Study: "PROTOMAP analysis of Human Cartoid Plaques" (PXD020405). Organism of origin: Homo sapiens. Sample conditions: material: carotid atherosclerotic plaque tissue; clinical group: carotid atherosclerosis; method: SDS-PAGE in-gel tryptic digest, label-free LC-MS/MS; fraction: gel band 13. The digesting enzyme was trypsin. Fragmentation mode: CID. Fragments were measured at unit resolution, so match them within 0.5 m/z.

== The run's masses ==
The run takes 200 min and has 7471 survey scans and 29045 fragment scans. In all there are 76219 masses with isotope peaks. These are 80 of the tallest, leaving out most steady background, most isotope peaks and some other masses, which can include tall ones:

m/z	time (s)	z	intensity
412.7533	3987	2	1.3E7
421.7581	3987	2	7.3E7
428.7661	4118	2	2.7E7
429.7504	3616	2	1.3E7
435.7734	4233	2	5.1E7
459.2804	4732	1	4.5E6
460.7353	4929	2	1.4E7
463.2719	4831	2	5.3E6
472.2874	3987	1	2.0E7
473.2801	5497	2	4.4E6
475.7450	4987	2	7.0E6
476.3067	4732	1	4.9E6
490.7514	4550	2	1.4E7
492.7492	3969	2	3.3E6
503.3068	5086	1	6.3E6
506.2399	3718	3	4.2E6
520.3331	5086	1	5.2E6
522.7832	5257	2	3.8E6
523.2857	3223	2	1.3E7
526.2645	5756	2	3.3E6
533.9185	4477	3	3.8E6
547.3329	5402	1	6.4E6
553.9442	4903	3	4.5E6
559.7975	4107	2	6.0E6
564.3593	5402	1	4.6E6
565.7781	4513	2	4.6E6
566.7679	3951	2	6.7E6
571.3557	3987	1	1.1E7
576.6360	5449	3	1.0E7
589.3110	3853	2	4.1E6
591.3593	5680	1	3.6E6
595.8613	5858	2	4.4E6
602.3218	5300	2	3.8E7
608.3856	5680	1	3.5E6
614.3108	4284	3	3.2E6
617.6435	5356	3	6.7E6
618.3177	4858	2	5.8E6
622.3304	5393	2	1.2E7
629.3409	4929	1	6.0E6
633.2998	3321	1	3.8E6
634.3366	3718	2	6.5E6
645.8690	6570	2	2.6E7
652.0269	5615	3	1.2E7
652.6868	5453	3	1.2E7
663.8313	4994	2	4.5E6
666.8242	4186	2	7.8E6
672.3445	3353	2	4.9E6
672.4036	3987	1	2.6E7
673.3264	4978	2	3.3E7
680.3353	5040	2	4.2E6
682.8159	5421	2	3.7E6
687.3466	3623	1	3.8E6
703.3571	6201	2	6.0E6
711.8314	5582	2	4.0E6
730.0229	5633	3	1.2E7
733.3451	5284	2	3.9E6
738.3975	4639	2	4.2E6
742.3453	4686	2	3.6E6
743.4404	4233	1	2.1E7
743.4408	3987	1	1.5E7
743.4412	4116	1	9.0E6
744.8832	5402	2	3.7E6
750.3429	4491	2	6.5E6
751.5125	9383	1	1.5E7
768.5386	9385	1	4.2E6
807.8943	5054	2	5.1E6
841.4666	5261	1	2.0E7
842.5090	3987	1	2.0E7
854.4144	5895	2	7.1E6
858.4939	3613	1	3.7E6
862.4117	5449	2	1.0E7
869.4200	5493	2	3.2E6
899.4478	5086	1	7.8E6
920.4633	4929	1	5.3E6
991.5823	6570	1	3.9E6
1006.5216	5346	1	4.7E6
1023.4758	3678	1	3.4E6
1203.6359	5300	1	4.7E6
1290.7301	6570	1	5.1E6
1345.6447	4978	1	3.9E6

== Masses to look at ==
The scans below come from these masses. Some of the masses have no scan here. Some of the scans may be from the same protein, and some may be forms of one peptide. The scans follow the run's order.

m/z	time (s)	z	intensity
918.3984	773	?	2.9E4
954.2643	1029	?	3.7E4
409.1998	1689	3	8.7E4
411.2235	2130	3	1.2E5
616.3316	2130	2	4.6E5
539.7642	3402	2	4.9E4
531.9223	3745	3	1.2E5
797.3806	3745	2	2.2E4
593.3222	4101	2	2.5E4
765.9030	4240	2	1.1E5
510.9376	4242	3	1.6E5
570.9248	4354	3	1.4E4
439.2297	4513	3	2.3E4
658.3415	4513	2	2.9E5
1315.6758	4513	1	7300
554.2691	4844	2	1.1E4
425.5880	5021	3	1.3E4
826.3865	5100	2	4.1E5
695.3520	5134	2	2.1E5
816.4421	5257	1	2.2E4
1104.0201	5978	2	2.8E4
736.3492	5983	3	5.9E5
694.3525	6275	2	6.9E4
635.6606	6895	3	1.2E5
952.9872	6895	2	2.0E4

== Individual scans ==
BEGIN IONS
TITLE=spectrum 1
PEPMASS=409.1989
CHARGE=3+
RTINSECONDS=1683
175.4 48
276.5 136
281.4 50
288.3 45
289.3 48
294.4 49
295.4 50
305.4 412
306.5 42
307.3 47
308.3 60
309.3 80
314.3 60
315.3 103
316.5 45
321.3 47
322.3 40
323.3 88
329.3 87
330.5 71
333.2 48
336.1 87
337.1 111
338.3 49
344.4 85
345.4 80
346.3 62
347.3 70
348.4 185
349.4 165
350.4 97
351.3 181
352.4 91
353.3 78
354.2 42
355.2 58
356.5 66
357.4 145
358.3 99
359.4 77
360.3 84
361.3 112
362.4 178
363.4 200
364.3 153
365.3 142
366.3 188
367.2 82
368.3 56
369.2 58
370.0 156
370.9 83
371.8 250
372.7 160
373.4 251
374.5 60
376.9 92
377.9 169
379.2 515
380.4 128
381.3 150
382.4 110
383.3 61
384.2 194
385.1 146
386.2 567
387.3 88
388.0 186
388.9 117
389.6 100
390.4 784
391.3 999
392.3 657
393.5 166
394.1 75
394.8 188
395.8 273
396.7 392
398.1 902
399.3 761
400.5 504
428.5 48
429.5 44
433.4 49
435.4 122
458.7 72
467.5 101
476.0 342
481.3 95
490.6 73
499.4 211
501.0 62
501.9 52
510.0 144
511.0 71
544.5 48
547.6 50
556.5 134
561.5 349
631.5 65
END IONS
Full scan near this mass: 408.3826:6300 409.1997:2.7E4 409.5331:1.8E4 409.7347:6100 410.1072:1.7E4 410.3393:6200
Rank 1: no confident match

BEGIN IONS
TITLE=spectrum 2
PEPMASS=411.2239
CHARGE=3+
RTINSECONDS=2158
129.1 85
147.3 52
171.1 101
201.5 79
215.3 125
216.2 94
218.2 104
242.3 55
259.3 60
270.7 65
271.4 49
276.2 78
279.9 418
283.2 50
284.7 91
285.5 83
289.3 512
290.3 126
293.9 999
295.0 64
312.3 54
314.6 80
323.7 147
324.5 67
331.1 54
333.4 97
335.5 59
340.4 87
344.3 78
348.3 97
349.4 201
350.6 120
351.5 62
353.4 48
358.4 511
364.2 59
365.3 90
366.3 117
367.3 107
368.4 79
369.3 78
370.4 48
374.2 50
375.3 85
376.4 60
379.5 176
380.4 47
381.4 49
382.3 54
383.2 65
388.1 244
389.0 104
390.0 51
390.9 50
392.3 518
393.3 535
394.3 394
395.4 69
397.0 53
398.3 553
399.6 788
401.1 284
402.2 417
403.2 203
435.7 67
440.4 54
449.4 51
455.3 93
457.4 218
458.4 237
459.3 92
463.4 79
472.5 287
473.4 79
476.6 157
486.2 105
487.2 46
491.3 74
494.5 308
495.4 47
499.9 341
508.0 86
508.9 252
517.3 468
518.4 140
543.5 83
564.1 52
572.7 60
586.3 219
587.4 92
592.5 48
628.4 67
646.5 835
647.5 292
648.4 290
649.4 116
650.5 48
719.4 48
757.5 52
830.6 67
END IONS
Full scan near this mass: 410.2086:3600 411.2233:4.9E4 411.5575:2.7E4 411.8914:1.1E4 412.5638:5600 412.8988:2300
Rank 1: SKQLEEDIAAK
Chance of being right: 0.99
Labelled peaks:
y1: 147.3
y2: 218.2
y3: 289.3
y4: 402.2
y5: 517.3
y5^2+: 259.3
y6: 646.5
y6^2+: 323.7
y9^2+: 508.9
b3: 344.3
b4: 457.4
b5: 586.3
b5^2+: 293.9
b6^2+: 358.4
b7: 830.6
b8^2+: 472.5
b9^2+: 508.0
b10^2+: 543.5
y1-18: 129.1
b6-18^2+: 349.4
y5 iso1: 518.4
b5 iso1: 587.4
y6 iso1: 647.5

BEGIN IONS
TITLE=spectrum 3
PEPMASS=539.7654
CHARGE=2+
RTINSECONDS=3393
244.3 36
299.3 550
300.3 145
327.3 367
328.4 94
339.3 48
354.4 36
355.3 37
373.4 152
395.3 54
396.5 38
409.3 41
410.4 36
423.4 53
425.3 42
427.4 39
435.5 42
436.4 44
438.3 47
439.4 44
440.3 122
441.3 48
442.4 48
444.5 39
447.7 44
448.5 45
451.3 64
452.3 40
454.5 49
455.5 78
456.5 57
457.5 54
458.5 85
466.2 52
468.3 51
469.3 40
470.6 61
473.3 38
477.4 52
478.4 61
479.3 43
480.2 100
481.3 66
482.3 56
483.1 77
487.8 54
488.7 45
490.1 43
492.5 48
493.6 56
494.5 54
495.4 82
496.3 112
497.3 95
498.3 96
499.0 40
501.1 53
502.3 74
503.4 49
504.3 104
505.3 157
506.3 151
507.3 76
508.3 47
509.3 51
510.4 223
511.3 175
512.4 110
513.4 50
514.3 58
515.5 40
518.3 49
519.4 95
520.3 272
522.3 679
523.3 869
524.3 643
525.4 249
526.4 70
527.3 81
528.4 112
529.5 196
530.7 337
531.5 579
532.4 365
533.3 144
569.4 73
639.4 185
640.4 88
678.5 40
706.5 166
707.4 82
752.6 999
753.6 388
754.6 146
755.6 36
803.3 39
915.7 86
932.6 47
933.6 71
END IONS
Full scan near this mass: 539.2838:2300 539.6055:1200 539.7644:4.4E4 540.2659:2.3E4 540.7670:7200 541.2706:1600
Rank 1: YYLEHPEK
Chance of being right: 0.99
Labelled peaks:
y3: 373.4
y4: 510.4
y5: 639.4
y6: 752.6
y7^2+: 458.5
b2: 327.3
b3: 440.3
b4: 569.4
b5: 706.5
b7: 932.6
y3-18: 355.3
y4-18: 492.5
a2: 299.3
p-18^2+: 530.7
b3 iso1: 441.3
y5 iso1: 640.4
b5 iso1: 707.4
y6 iso1: 753.6

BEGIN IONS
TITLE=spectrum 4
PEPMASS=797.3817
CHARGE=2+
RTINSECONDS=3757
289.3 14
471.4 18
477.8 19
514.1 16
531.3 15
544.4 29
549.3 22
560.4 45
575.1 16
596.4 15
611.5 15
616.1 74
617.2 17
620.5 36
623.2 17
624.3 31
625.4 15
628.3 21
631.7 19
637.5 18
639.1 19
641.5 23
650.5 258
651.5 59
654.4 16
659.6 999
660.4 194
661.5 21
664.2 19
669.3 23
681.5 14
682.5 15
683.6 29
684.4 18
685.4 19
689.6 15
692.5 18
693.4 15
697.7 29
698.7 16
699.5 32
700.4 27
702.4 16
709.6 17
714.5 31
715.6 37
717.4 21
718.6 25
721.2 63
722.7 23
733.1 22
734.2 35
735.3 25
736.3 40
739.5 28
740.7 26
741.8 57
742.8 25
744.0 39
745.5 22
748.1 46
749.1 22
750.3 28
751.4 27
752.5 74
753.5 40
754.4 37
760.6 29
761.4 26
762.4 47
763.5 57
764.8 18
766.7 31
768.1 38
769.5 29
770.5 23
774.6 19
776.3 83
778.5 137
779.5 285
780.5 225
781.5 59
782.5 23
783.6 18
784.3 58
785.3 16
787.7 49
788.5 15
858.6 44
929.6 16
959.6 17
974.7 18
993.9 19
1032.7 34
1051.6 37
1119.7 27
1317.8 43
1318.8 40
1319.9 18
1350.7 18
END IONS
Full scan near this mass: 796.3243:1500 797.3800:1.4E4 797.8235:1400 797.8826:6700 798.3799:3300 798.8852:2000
Rank 1: LYPTSC[Propionamide]HTAC[Carbamidomethyl]TLR
Chance of being right: 0.90
Labelled peaks:
y4: 549.3
y5: 620.5
y7: 858.6
y9: 1119.7
y11: 1317.8
y11^2+: 659.6
b6: 736.3
y11-18^2+: 650.5
b5-18: 544.4
y11 iso1: 1318.8

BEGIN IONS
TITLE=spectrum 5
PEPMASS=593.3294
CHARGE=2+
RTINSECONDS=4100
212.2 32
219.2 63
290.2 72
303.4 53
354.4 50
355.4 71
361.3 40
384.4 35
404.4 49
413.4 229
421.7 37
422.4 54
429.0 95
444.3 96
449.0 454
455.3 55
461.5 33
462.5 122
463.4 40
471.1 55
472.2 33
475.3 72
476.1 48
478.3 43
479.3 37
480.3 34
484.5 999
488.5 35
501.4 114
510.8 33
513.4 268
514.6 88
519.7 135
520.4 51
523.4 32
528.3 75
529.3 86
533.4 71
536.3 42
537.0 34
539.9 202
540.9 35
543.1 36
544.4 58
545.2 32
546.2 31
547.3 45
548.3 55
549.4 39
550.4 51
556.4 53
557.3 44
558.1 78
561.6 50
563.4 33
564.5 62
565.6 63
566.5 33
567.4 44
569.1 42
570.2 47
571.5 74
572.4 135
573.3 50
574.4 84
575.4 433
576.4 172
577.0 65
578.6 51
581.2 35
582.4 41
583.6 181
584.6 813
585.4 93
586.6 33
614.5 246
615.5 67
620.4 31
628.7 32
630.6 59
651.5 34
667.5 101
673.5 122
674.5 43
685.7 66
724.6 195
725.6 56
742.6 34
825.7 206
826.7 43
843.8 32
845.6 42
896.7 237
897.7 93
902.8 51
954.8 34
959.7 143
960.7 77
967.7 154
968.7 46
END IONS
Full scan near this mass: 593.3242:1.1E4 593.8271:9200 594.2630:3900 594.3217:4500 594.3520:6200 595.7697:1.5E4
Rank 1: M[Oxidation]AAPGLRLGAGR
Chance of being right: 0.99
Labelled peaks:
y3: 303.4
y7: 742.6
y9: 896.7
y9^2+: 449.0
y10: 967.7
y10^2+: 484.5
b2: 219.2
b3: 290.2
b5: 444.3
b10: 954.8
a6: 529.3
p-18^2+: 584.6
y9 iso1: 897.7
y10 iso1: 968.7

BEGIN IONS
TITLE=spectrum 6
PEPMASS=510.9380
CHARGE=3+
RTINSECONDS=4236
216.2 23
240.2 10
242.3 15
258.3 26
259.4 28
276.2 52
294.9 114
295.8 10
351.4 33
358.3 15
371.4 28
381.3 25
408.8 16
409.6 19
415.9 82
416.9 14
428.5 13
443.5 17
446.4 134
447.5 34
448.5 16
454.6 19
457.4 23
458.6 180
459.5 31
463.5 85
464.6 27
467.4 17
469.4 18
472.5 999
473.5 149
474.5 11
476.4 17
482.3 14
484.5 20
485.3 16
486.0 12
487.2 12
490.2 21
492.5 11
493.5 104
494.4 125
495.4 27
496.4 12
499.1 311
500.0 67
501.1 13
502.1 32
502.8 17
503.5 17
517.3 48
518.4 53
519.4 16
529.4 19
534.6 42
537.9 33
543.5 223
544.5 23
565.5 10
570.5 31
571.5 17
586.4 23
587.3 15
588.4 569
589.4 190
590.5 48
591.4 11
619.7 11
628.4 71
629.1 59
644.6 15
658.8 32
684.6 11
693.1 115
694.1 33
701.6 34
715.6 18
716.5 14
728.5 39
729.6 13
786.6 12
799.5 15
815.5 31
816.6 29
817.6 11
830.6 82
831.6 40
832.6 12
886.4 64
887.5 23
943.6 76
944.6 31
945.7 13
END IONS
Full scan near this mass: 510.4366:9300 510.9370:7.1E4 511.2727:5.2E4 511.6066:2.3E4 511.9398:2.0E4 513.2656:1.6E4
Relative to scan 2, the neutral mass is about 299.14 Da heavier. Recurring here: scan 2's b4, b5, b7, b8^2+ and b10^2+. Moved by the same mass: scan 2's y1 to 446.4 (y3 here), y2 to 517.3 (y4 here), y3 to 588.4 (y5 here), y4 to 701.6 (y6 here).
Rank 1: SKQLEEDIAAK[Acetyl]EK
Chance of being right: 0.90
Labelled peaks:
y2: 276.2
y3: 446.4
y4: 517.3
y5: 588.4
y5^2+: 294.9
y6: 701.6
y6^2+: 351.4
y9^2+: 537.9
b2: 216.2
b4: 457.4
b5: 586.4
b7: 830.6
b7^2+: 415.9
b8: 943.6
b8^2+: 472.5
b10^2+: 543.5
b12^2+: 693.1
y2-18: 258.3
y5-18: 570.5
b8-18^2+: 463.5
b9-18^2+: 499.1
y3 iso1: 447.5
y5 iso1: 589.4
b7 iso1: 831.6
b8 iso1: 944.6

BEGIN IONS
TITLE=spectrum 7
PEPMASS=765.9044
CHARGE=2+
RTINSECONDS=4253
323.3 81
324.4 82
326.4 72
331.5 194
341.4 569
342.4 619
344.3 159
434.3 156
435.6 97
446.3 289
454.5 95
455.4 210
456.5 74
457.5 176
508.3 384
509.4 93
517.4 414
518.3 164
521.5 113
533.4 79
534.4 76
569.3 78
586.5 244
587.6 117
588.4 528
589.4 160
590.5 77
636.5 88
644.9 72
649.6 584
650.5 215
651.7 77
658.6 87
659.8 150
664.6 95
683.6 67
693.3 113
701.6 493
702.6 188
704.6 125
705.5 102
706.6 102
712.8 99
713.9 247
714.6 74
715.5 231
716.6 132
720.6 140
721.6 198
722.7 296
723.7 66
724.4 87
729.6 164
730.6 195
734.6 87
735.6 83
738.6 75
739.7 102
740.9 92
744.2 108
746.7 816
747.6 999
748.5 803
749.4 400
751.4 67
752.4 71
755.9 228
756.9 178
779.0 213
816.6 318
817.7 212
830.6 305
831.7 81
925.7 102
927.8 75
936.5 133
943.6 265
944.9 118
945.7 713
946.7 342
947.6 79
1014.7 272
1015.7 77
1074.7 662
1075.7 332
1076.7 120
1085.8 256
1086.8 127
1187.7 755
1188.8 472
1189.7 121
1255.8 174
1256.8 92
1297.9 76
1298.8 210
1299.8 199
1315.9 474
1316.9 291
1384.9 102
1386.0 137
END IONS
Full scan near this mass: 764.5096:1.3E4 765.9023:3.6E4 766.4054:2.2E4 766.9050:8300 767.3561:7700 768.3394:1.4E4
The same neutral mass as scan 6, in a different charge state and at about the same time. The peaks in common include scan 6's b4, b5, b7, b8, y3, y4, y5 and y6.
Rank 1: SKQLEEDIAAK[Acetyl]EK
Chance of being right: 0.90
Labelled peaks:
y3: 446.3
y4: 517.4
y5: 588.4
y6: 701.6
y7: 816.6
y8: 945.7
y9: 1074.7
y10: 1187.7
y11: 1315.9
y11^2+: 658.6
y12^2+: 722.7
b3: 344.3
b4: 457.5
b5: 586.5
b6: 715.5
b7: 830.6
b8: 943.6
b9: 1014.7
b10: 1085.8
b11: 1255.8
b12: 1384.9
y6-18: 683.6
y11-18: 1297.9
y11-17: 1298.8
b3-18: 326.4
b5-17: 569.3
b8-18: 925.7
y4 iso1: 518.3
b5 iso1: 587.6
y5 iso1: 589.4
y6 iso1: 702.6
b6 iso1: 716.6
y7 iso1: 817.7
b7 iso1: 831.7
y8 iso1: 946.7
b9 iso1: 1015.7
y9 iso1: 1075.7
b10 iso1: 1086.8
y10 iso1: 1188.8
b11 iso1: 1256.8
y11-17 iso1: 1299.8
y11 iso1: 1316.9

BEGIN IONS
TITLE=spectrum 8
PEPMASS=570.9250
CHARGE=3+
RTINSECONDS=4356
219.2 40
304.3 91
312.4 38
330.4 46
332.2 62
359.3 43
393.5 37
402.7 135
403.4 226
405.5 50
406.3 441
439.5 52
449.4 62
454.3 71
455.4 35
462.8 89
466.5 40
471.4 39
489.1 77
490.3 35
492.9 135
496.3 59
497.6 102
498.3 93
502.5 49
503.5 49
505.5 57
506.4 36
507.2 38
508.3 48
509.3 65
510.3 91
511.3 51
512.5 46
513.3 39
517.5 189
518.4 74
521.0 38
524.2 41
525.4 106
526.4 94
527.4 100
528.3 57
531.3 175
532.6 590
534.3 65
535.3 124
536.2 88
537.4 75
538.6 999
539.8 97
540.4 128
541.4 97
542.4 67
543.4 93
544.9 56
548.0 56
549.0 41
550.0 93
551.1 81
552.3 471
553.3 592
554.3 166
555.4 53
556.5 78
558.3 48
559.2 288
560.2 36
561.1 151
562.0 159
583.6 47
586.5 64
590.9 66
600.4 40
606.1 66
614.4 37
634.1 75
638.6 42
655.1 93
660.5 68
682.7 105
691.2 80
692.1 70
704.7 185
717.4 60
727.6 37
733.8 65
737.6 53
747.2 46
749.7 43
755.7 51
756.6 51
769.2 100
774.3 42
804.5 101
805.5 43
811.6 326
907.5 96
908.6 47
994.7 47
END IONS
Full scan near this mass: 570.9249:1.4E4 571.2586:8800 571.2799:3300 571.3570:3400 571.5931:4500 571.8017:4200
Rank 1: VTEPIS[Phospho]AESGEQVER
Chance of being right: 0.98
Labelled peaks:
y2: 304.3
y4: 531.3
y6: 717.4
y7: 804.5
y7^2+: 402.7
b5: 540.4
b8: 907.5
b9^2+: 497.6
b12^2+: 655.1
b13^2+: 704.7
b14^2+: 769.2
b10-18^2+: 517.5
p-98^3+: 538.6
y7 iso1: 805.5
b8 iso1: 908.6

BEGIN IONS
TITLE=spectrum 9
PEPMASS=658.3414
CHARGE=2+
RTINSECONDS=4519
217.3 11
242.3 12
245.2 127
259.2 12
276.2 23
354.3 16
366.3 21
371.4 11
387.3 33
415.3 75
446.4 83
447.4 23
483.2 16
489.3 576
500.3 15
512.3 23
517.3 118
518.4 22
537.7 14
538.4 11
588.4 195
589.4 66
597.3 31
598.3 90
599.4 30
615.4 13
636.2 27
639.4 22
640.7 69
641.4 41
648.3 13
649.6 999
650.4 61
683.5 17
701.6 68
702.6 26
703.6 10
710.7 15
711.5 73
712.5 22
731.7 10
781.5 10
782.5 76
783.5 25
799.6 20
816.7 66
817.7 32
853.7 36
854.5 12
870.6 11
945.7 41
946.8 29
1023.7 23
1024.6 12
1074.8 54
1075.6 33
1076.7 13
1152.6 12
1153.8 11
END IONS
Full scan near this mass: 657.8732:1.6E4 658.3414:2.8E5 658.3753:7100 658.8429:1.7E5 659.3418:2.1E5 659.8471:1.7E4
Compared with scan 6, this peptide measures about 215.12 Da lighter. Recurring here: that scan's y2, y3, y4, y5 and y6.
Rank 1: QLEEDIAAK[Acetyl]EK
Chance of being right: 0.90
Labelled peaks:
y2: 276.2
y3: 446.4
y4: 517.3
y5: 588.4
y6: 701.6
y7: 816.7
y8: 945.7
y9: 1074.8
b5-18: 597.3
b5-17: 598.3
b6-17: 711.5
b7-17: 782.5
b8-17: 853.7
b9-17: 1023.7
p-18^2+: 649.6
y3 iso1: 447.4
y4 iso1: 518.4
y5 iso1: 589.4
b5-17 iso1: 599.4
y6 iso1: 702.6
b6-17 iso1: 712.5
b7-17 iso1: 783.5
y7 iso1: 817.7
b8-17 iso1: 854.5
y8 iso1: 946.8
b9-17 iso1: 1024.6
y9 iso1: 1075.6

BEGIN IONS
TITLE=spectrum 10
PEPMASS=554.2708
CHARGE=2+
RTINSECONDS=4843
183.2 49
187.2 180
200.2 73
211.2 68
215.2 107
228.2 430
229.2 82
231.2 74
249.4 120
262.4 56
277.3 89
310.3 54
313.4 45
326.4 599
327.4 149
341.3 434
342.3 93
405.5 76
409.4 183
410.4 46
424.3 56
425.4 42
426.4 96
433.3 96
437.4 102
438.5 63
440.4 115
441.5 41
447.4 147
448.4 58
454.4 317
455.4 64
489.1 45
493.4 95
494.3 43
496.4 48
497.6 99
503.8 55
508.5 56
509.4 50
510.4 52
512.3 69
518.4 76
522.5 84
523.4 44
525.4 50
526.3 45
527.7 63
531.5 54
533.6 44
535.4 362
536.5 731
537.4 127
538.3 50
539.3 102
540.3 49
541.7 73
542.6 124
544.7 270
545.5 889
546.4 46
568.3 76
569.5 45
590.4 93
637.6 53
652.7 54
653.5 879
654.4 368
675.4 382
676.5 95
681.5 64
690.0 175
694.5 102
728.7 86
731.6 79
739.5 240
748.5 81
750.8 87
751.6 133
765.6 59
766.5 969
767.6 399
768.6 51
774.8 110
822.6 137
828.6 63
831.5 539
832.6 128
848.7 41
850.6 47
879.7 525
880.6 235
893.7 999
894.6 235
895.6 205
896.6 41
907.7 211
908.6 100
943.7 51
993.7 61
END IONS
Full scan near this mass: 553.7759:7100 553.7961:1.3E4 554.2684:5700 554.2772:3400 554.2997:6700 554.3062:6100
Rank 1: LYGVYC[Propionamide]YR
Chance of being right: 0.25
Not ruled out: other (0.75)
Labelled peaks:
y3: 512.3
y4: 675.4
y6: 831.5
b2: 277.3
b4: 433.3
p-18^2+: 545.5
y4 iso1: 676.5
y6 iso1: 832.6

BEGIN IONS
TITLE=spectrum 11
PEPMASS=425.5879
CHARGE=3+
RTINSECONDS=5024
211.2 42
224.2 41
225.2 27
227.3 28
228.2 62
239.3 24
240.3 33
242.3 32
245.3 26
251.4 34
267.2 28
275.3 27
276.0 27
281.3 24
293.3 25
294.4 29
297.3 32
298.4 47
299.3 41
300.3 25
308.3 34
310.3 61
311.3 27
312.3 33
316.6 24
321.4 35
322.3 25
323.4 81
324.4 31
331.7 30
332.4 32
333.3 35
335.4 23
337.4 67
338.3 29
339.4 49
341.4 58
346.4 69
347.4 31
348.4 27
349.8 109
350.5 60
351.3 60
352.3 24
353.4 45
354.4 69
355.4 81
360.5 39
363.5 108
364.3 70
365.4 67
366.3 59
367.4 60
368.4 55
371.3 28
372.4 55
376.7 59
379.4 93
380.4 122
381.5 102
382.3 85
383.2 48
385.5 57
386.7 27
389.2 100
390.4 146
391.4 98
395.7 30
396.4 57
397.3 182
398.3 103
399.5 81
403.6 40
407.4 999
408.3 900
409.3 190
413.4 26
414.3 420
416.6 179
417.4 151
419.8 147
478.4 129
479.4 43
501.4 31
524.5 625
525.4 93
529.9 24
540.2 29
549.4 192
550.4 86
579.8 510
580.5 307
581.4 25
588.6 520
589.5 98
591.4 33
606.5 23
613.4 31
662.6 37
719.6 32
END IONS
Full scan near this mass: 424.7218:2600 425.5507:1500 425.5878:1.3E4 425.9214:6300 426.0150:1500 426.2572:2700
Rank 1: VQKEQLAAIFK
Chance of being right: 0.99
Labelled peaks:
y3: 407.4
y4: 478.4
y5: 549.4
y9^2+: 524.5
y10^2+: 588.6
b2: 228.2
b5: 613.4
b7-18^2+ or y3-17: 390.4
p-18^3+: 419.8
y4 iso1: 479.4
y5 iso1: 550.4

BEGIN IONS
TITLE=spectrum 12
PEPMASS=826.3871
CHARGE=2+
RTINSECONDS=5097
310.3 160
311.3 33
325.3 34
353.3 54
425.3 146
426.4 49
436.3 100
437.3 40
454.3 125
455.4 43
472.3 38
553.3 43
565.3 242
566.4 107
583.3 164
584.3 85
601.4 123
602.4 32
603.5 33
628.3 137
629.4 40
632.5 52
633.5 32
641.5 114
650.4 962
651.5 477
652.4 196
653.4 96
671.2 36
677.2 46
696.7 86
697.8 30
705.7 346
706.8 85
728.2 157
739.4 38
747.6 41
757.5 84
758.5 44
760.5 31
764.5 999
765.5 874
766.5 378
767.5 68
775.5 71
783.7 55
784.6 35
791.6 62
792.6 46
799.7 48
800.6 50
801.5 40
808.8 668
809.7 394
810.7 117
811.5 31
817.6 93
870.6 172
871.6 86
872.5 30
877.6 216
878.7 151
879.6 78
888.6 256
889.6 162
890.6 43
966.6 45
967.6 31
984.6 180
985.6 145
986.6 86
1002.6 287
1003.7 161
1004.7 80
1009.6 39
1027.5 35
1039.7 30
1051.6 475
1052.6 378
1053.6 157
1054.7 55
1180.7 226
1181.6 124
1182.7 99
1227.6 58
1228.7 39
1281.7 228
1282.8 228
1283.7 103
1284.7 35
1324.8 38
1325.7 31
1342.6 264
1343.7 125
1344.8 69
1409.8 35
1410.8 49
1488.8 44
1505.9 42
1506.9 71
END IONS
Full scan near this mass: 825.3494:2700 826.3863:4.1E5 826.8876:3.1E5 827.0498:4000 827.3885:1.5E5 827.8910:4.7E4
Rank 1: ELGATEC[Propionamide]INPQDYK
Chance of being right: 0.90
Labelled peaks:
y2: 310.3
y3: 425.3
y4: 553.3
y5: 650.4
y6: 764.5
y7: 877.6
y8: 1051.6
y9: 1180.7
y10: 1281.7
y10^2+: 641.5
y12: 1409.8
y12^2+: 705.7
b5: 472.3
b6: 601.4
b7: 775.5
b8: 888.6
b9: 1002.6
b11: 1227.6
b12: 1342.6
b4-18: 353.3
b5-18: 454.3
b6-18: 583.3
b7-18: 757.5
b8-18: 870.6
b9-18: 984.6
b12-18: 1324.8
b13-17: 1488.8
p-18^2+: 817.6
y3 iso1: 426.4
b6 iso1: 602.4
y5 iso1: 651.5
b7-18 iso1: 758.5
b8-18 iso1: 871.6
y7 iso1: 878.7
b8 iso1: 889.6
b9 iso1: 1003.7
y8 iso1: 1052.6
y9 iso1: 1181.6
b11 iso1: 1228.7
y10 iso1: 1282.8
b12 iso1: 1343.7

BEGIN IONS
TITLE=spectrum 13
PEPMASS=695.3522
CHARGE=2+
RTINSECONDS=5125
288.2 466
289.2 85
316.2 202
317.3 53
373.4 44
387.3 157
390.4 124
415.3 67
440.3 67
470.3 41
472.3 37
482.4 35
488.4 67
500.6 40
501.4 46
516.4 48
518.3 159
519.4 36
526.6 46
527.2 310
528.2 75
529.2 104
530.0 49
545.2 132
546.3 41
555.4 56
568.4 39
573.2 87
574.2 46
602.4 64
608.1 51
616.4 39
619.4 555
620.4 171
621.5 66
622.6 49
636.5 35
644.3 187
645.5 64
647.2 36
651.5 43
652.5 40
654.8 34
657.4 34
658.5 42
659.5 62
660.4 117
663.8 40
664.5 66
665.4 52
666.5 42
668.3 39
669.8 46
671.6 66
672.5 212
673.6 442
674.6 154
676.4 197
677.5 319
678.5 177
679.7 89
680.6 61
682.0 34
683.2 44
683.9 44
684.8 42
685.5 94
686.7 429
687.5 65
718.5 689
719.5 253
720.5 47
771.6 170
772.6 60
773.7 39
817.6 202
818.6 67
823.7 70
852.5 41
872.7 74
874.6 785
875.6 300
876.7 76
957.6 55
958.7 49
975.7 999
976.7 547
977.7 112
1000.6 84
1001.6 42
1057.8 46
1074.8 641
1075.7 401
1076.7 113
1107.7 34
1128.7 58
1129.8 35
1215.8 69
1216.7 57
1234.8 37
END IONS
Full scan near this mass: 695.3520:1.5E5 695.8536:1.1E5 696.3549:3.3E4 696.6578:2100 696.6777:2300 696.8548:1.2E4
Rank 1: none found

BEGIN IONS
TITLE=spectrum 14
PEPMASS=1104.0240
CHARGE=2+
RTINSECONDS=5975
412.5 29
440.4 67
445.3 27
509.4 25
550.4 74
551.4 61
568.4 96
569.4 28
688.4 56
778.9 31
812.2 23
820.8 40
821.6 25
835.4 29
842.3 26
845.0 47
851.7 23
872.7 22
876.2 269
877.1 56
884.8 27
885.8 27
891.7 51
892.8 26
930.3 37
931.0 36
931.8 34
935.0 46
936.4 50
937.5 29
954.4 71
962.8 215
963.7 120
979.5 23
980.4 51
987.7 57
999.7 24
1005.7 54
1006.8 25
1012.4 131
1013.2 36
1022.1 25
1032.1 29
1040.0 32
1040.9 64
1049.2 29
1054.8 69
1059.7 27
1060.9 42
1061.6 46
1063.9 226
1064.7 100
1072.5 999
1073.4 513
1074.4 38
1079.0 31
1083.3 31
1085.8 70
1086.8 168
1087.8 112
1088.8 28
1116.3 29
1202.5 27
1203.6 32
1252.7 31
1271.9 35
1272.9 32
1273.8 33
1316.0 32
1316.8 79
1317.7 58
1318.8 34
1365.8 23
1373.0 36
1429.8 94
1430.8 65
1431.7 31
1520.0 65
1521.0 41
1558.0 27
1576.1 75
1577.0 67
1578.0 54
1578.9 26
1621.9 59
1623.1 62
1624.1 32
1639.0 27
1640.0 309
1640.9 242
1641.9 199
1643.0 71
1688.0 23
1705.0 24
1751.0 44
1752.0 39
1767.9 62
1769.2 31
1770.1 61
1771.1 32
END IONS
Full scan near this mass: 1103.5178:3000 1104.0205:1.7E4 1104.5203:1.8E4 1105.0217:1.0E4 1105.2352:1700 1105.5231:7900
Rank 1: SPVGVQPILNEHTFC[Trioxidation]VGM[Oxidation]SK
Chance of being right: 0.85
Not ruled out: other (0.15)
Labelled peaks:
y6: 688.4
y7: 835.4
y8: 936.4
y10: 1202.5
y11: 1316.8
y12: 1429.8
y14: 1640.0
y15: 1767.9
y17^2+: 962.8
y18^2+: 1012.4
b5: 440.4
b6: 568.4
b9: 891.7
b10: 1005.7
b12: 1271.9
b13: 1373.0
b14: 1520.0
b16: 1770.1
y14-18: 1621.9
b6-18: 550.4
a5: 412.5
b6 iso1: 569.4
b9 iso1: 892.8
y8 iso1: 937.5
b10 iso1: 1006.8
b12 iso1: 1272.9
y11 iso1: 1317.7
y12 iso1: 1430.8
b14 iso1: 1521.0
y14-18 iso1: 1623.1
y14 iso1: 1640.9
b16 iso1: 1771.1

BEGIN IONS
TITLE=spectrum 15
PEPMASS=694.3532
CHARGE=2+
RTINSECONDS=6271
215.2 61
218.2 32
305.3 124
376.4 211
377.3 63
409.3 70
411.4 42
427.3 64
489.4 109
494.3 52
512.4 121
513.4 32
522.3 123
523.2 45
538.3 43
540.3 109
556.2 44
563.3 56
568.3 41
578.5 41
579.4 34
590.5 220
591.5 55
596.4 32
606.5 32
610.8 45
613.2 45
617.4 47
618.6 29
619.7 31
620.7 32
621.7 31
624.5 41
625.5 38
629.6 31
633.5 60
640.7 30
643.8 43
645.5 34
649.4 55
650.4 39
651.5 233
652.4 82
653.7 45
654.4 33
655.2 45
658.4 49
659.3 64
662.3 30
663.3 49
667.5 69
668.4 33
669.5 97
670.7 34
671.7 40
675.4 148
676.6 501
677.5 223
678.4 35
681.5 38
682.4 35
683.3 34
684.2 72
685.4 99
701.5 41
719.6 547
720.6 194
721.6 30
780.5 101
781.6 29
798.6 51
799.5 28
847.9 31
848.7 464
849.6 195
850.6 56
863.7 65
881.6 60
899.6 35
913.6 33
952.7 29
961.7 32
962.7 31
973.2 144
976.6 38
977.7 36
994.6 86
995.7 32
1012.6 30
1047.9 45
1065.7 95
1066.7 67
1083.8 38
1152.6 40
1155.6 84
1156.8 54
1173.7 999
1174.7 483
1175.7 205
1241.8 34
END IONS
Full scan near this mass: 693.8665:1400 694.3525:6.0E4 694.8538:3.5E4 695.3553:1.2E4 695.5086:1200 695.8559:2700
Rank 1: TID[Dehydrated]DLEETLASAK
Chance of being right: 0.50
Not ruled out: TIDD[Dehydrated]LEETLASAK (0.40)
Same sequence; the site is what is uncertain.
Labelled peaks for the leading candidate:
y2: 218.2
y3: 305.3
y4: 376.4
y5: 489.4
y6: 590.5
y7: 719.6
y8: 848.7
y9: 961.7
y11: 1173.7
b2: 215.2
b4: 427.3
b5: 540.3
b6: 669.5
b8: 899.6
b9: 1012.6
b10: 1083.8
b12: 1241.8
y7-18: 701.5
y11-18: 1155.6
b4-18: 409.3
b5-18: 522.3
b6-18: 651.5
b7-18: 780.5
b8-18: 881.6
b9-18: 994.6
b10-18: 1065.7
b11-18: 1152.6
a5: 512.4
p-18^2+: 685.4
y4 iso1: 377.3
b5-18 iso1: 523.2
y6 iso1: 591.5
b6-18 iso1: 652.4
y7 iso1: 720.6
b7-18 iso1: 781.6
y8 iso1: 849.6
b9-18 iso1: 995.7
b10-18 iso1: 1066.7
y11-18 iso1: 1156.8
y11 iso1: 1174.7

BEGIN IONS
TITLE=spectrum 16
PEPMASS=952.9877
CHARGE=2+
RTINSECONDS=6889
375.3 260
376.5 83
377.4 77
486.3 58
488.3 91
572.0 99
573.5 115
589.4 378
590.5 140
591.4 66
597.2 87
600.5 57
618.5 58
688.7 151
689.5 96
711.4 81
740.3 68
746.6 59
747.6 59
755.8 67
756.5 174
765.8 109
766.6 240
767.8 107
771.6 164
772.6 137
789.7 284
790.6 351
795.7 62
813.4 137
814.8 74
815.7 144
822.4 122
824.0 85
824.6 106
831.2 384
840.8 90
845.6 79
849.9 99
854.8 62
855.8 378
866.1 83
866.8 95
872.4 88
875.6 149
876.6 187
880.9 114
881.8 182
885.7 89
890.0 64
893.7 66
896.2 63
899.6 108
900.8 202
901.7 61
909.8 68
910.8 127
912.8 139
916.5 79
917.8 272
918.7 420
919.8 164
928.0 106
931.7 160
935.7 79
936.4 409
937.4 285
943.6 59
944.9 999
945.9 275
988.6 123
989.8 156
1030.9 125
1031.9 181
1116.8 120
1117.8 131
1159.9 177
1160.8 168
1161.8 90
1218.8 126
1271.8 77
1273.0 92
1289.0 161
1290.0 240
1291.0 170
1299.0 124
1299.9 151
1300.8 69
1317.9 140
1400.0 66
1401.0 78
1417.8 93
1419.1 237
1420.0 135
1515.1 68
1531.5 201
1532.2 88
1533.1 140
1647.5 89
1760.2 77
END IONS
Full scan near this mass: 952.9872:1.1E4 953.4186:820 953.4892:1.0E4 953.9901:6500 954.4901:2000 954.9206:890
Rank 1: C[Carbamidomethyl]AE[Methyl]LEEELKTVTNNLK
Chance of being right: 0.85
Not ruled out: other (0.15)
Labelled peaks:
y5: 589.4
y6: 688.7
y7: 789.7
y8: 917.8
y9: 1030.9
y10: 1159.9
y11: 1289.0
b3: 375.3
b6: 746.6
b7: 875.6
b8: 988.6
b9: 1116.8
y7-18: 771.6
y8-17: 900.8
y11-17: 1271.8
b4 or y4: 488.3
b12 or y12: 1417.8
p-17^2+: 944.9
b3 iso1: 376.5
y5 iso1: 590.5
y8-17 iso1: 901.7

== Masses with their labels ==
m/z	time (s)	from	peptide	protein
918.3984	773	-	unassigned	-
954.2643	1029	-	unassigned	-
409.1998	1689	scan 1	unassigned	-
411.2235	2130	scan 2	SKQLEEDIAAK	TPM1
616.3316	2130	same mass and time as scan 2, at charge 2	SKQLEEDIAAK	TPM1
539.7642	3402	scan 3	YYLEHPEK	HAPLN3
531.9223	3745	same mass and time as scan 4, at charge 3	LYPTSC[Propionamide]HTAC[Carbamidomethyl]TLR	MFGE8
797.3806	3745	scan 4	LYPTSC[Propionamide]HTAC[Carbamidomethyl]TLR	MFGE8
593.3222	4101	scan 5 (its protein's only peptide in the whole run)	M[Oxidation]AAPGLRLGAGR	GTPBP8 (rests on one peptide)
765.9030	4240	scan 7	SKQLEEDIAAK[Acetyl]EK	TPM1
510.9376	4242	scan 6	SKQLEEDIAAK[Acetyl]EK	TPM1
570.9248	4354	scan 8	VTEPIS[Phospho]AESGEQVER	APOL1
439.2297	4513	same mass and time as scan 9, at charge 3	QLEEDIAAK[Acetyl]EK	TPM1
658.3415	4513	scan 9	QLEEDIAAK[Acetyl]EK	TPM1
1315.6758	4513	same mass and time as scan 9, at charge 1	QLEEDIAAK[Acetyl]EK	TPM1
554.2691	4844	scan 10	LYGVYC[Propionamide]YR (only a guess)	HAPLN3, if the peptide is right
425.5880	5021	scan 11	VQKEQLAAIFK	MXRA7
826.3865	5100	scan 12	ELGATEC[Propionamide]INPQDYK	ADH1B (or a close relative)
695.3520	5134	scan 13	unassigned	-
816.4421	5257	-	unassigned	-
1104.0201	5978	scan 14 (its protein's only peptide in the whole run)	SPVGVQPILNEHTFC[Trioxidation]VGM[Oxidation]SK	HPR (rests on one peptide)
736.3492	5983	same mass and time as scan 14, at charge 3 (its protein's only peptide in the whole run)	SPVGVQPILNEHTFC[Trioxidation]VGM[Oxidation]SK	HPR (rests on one peptide)
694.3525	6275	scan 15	TID[Dehydrated]DLEETLASAK (site uncertain)	TPM2 (or a close relative)
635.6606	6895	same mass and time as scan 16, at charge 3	C[Carbamidomethyl]AE[Methyl]LEEELKTVTNNLK	TPM1
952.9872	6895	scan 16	C[Carbamidomethyl]AE[Methyl]LEEELKTVTNNLK	TPM1

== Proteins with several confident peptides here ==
- Scans 2, 6, 7 and 9: 3 peptides of Isoform 6 of Tropomyosin alpha-1 chain (TPM1, P09493-6). These scans cover residues 36-48 of its 284 residues.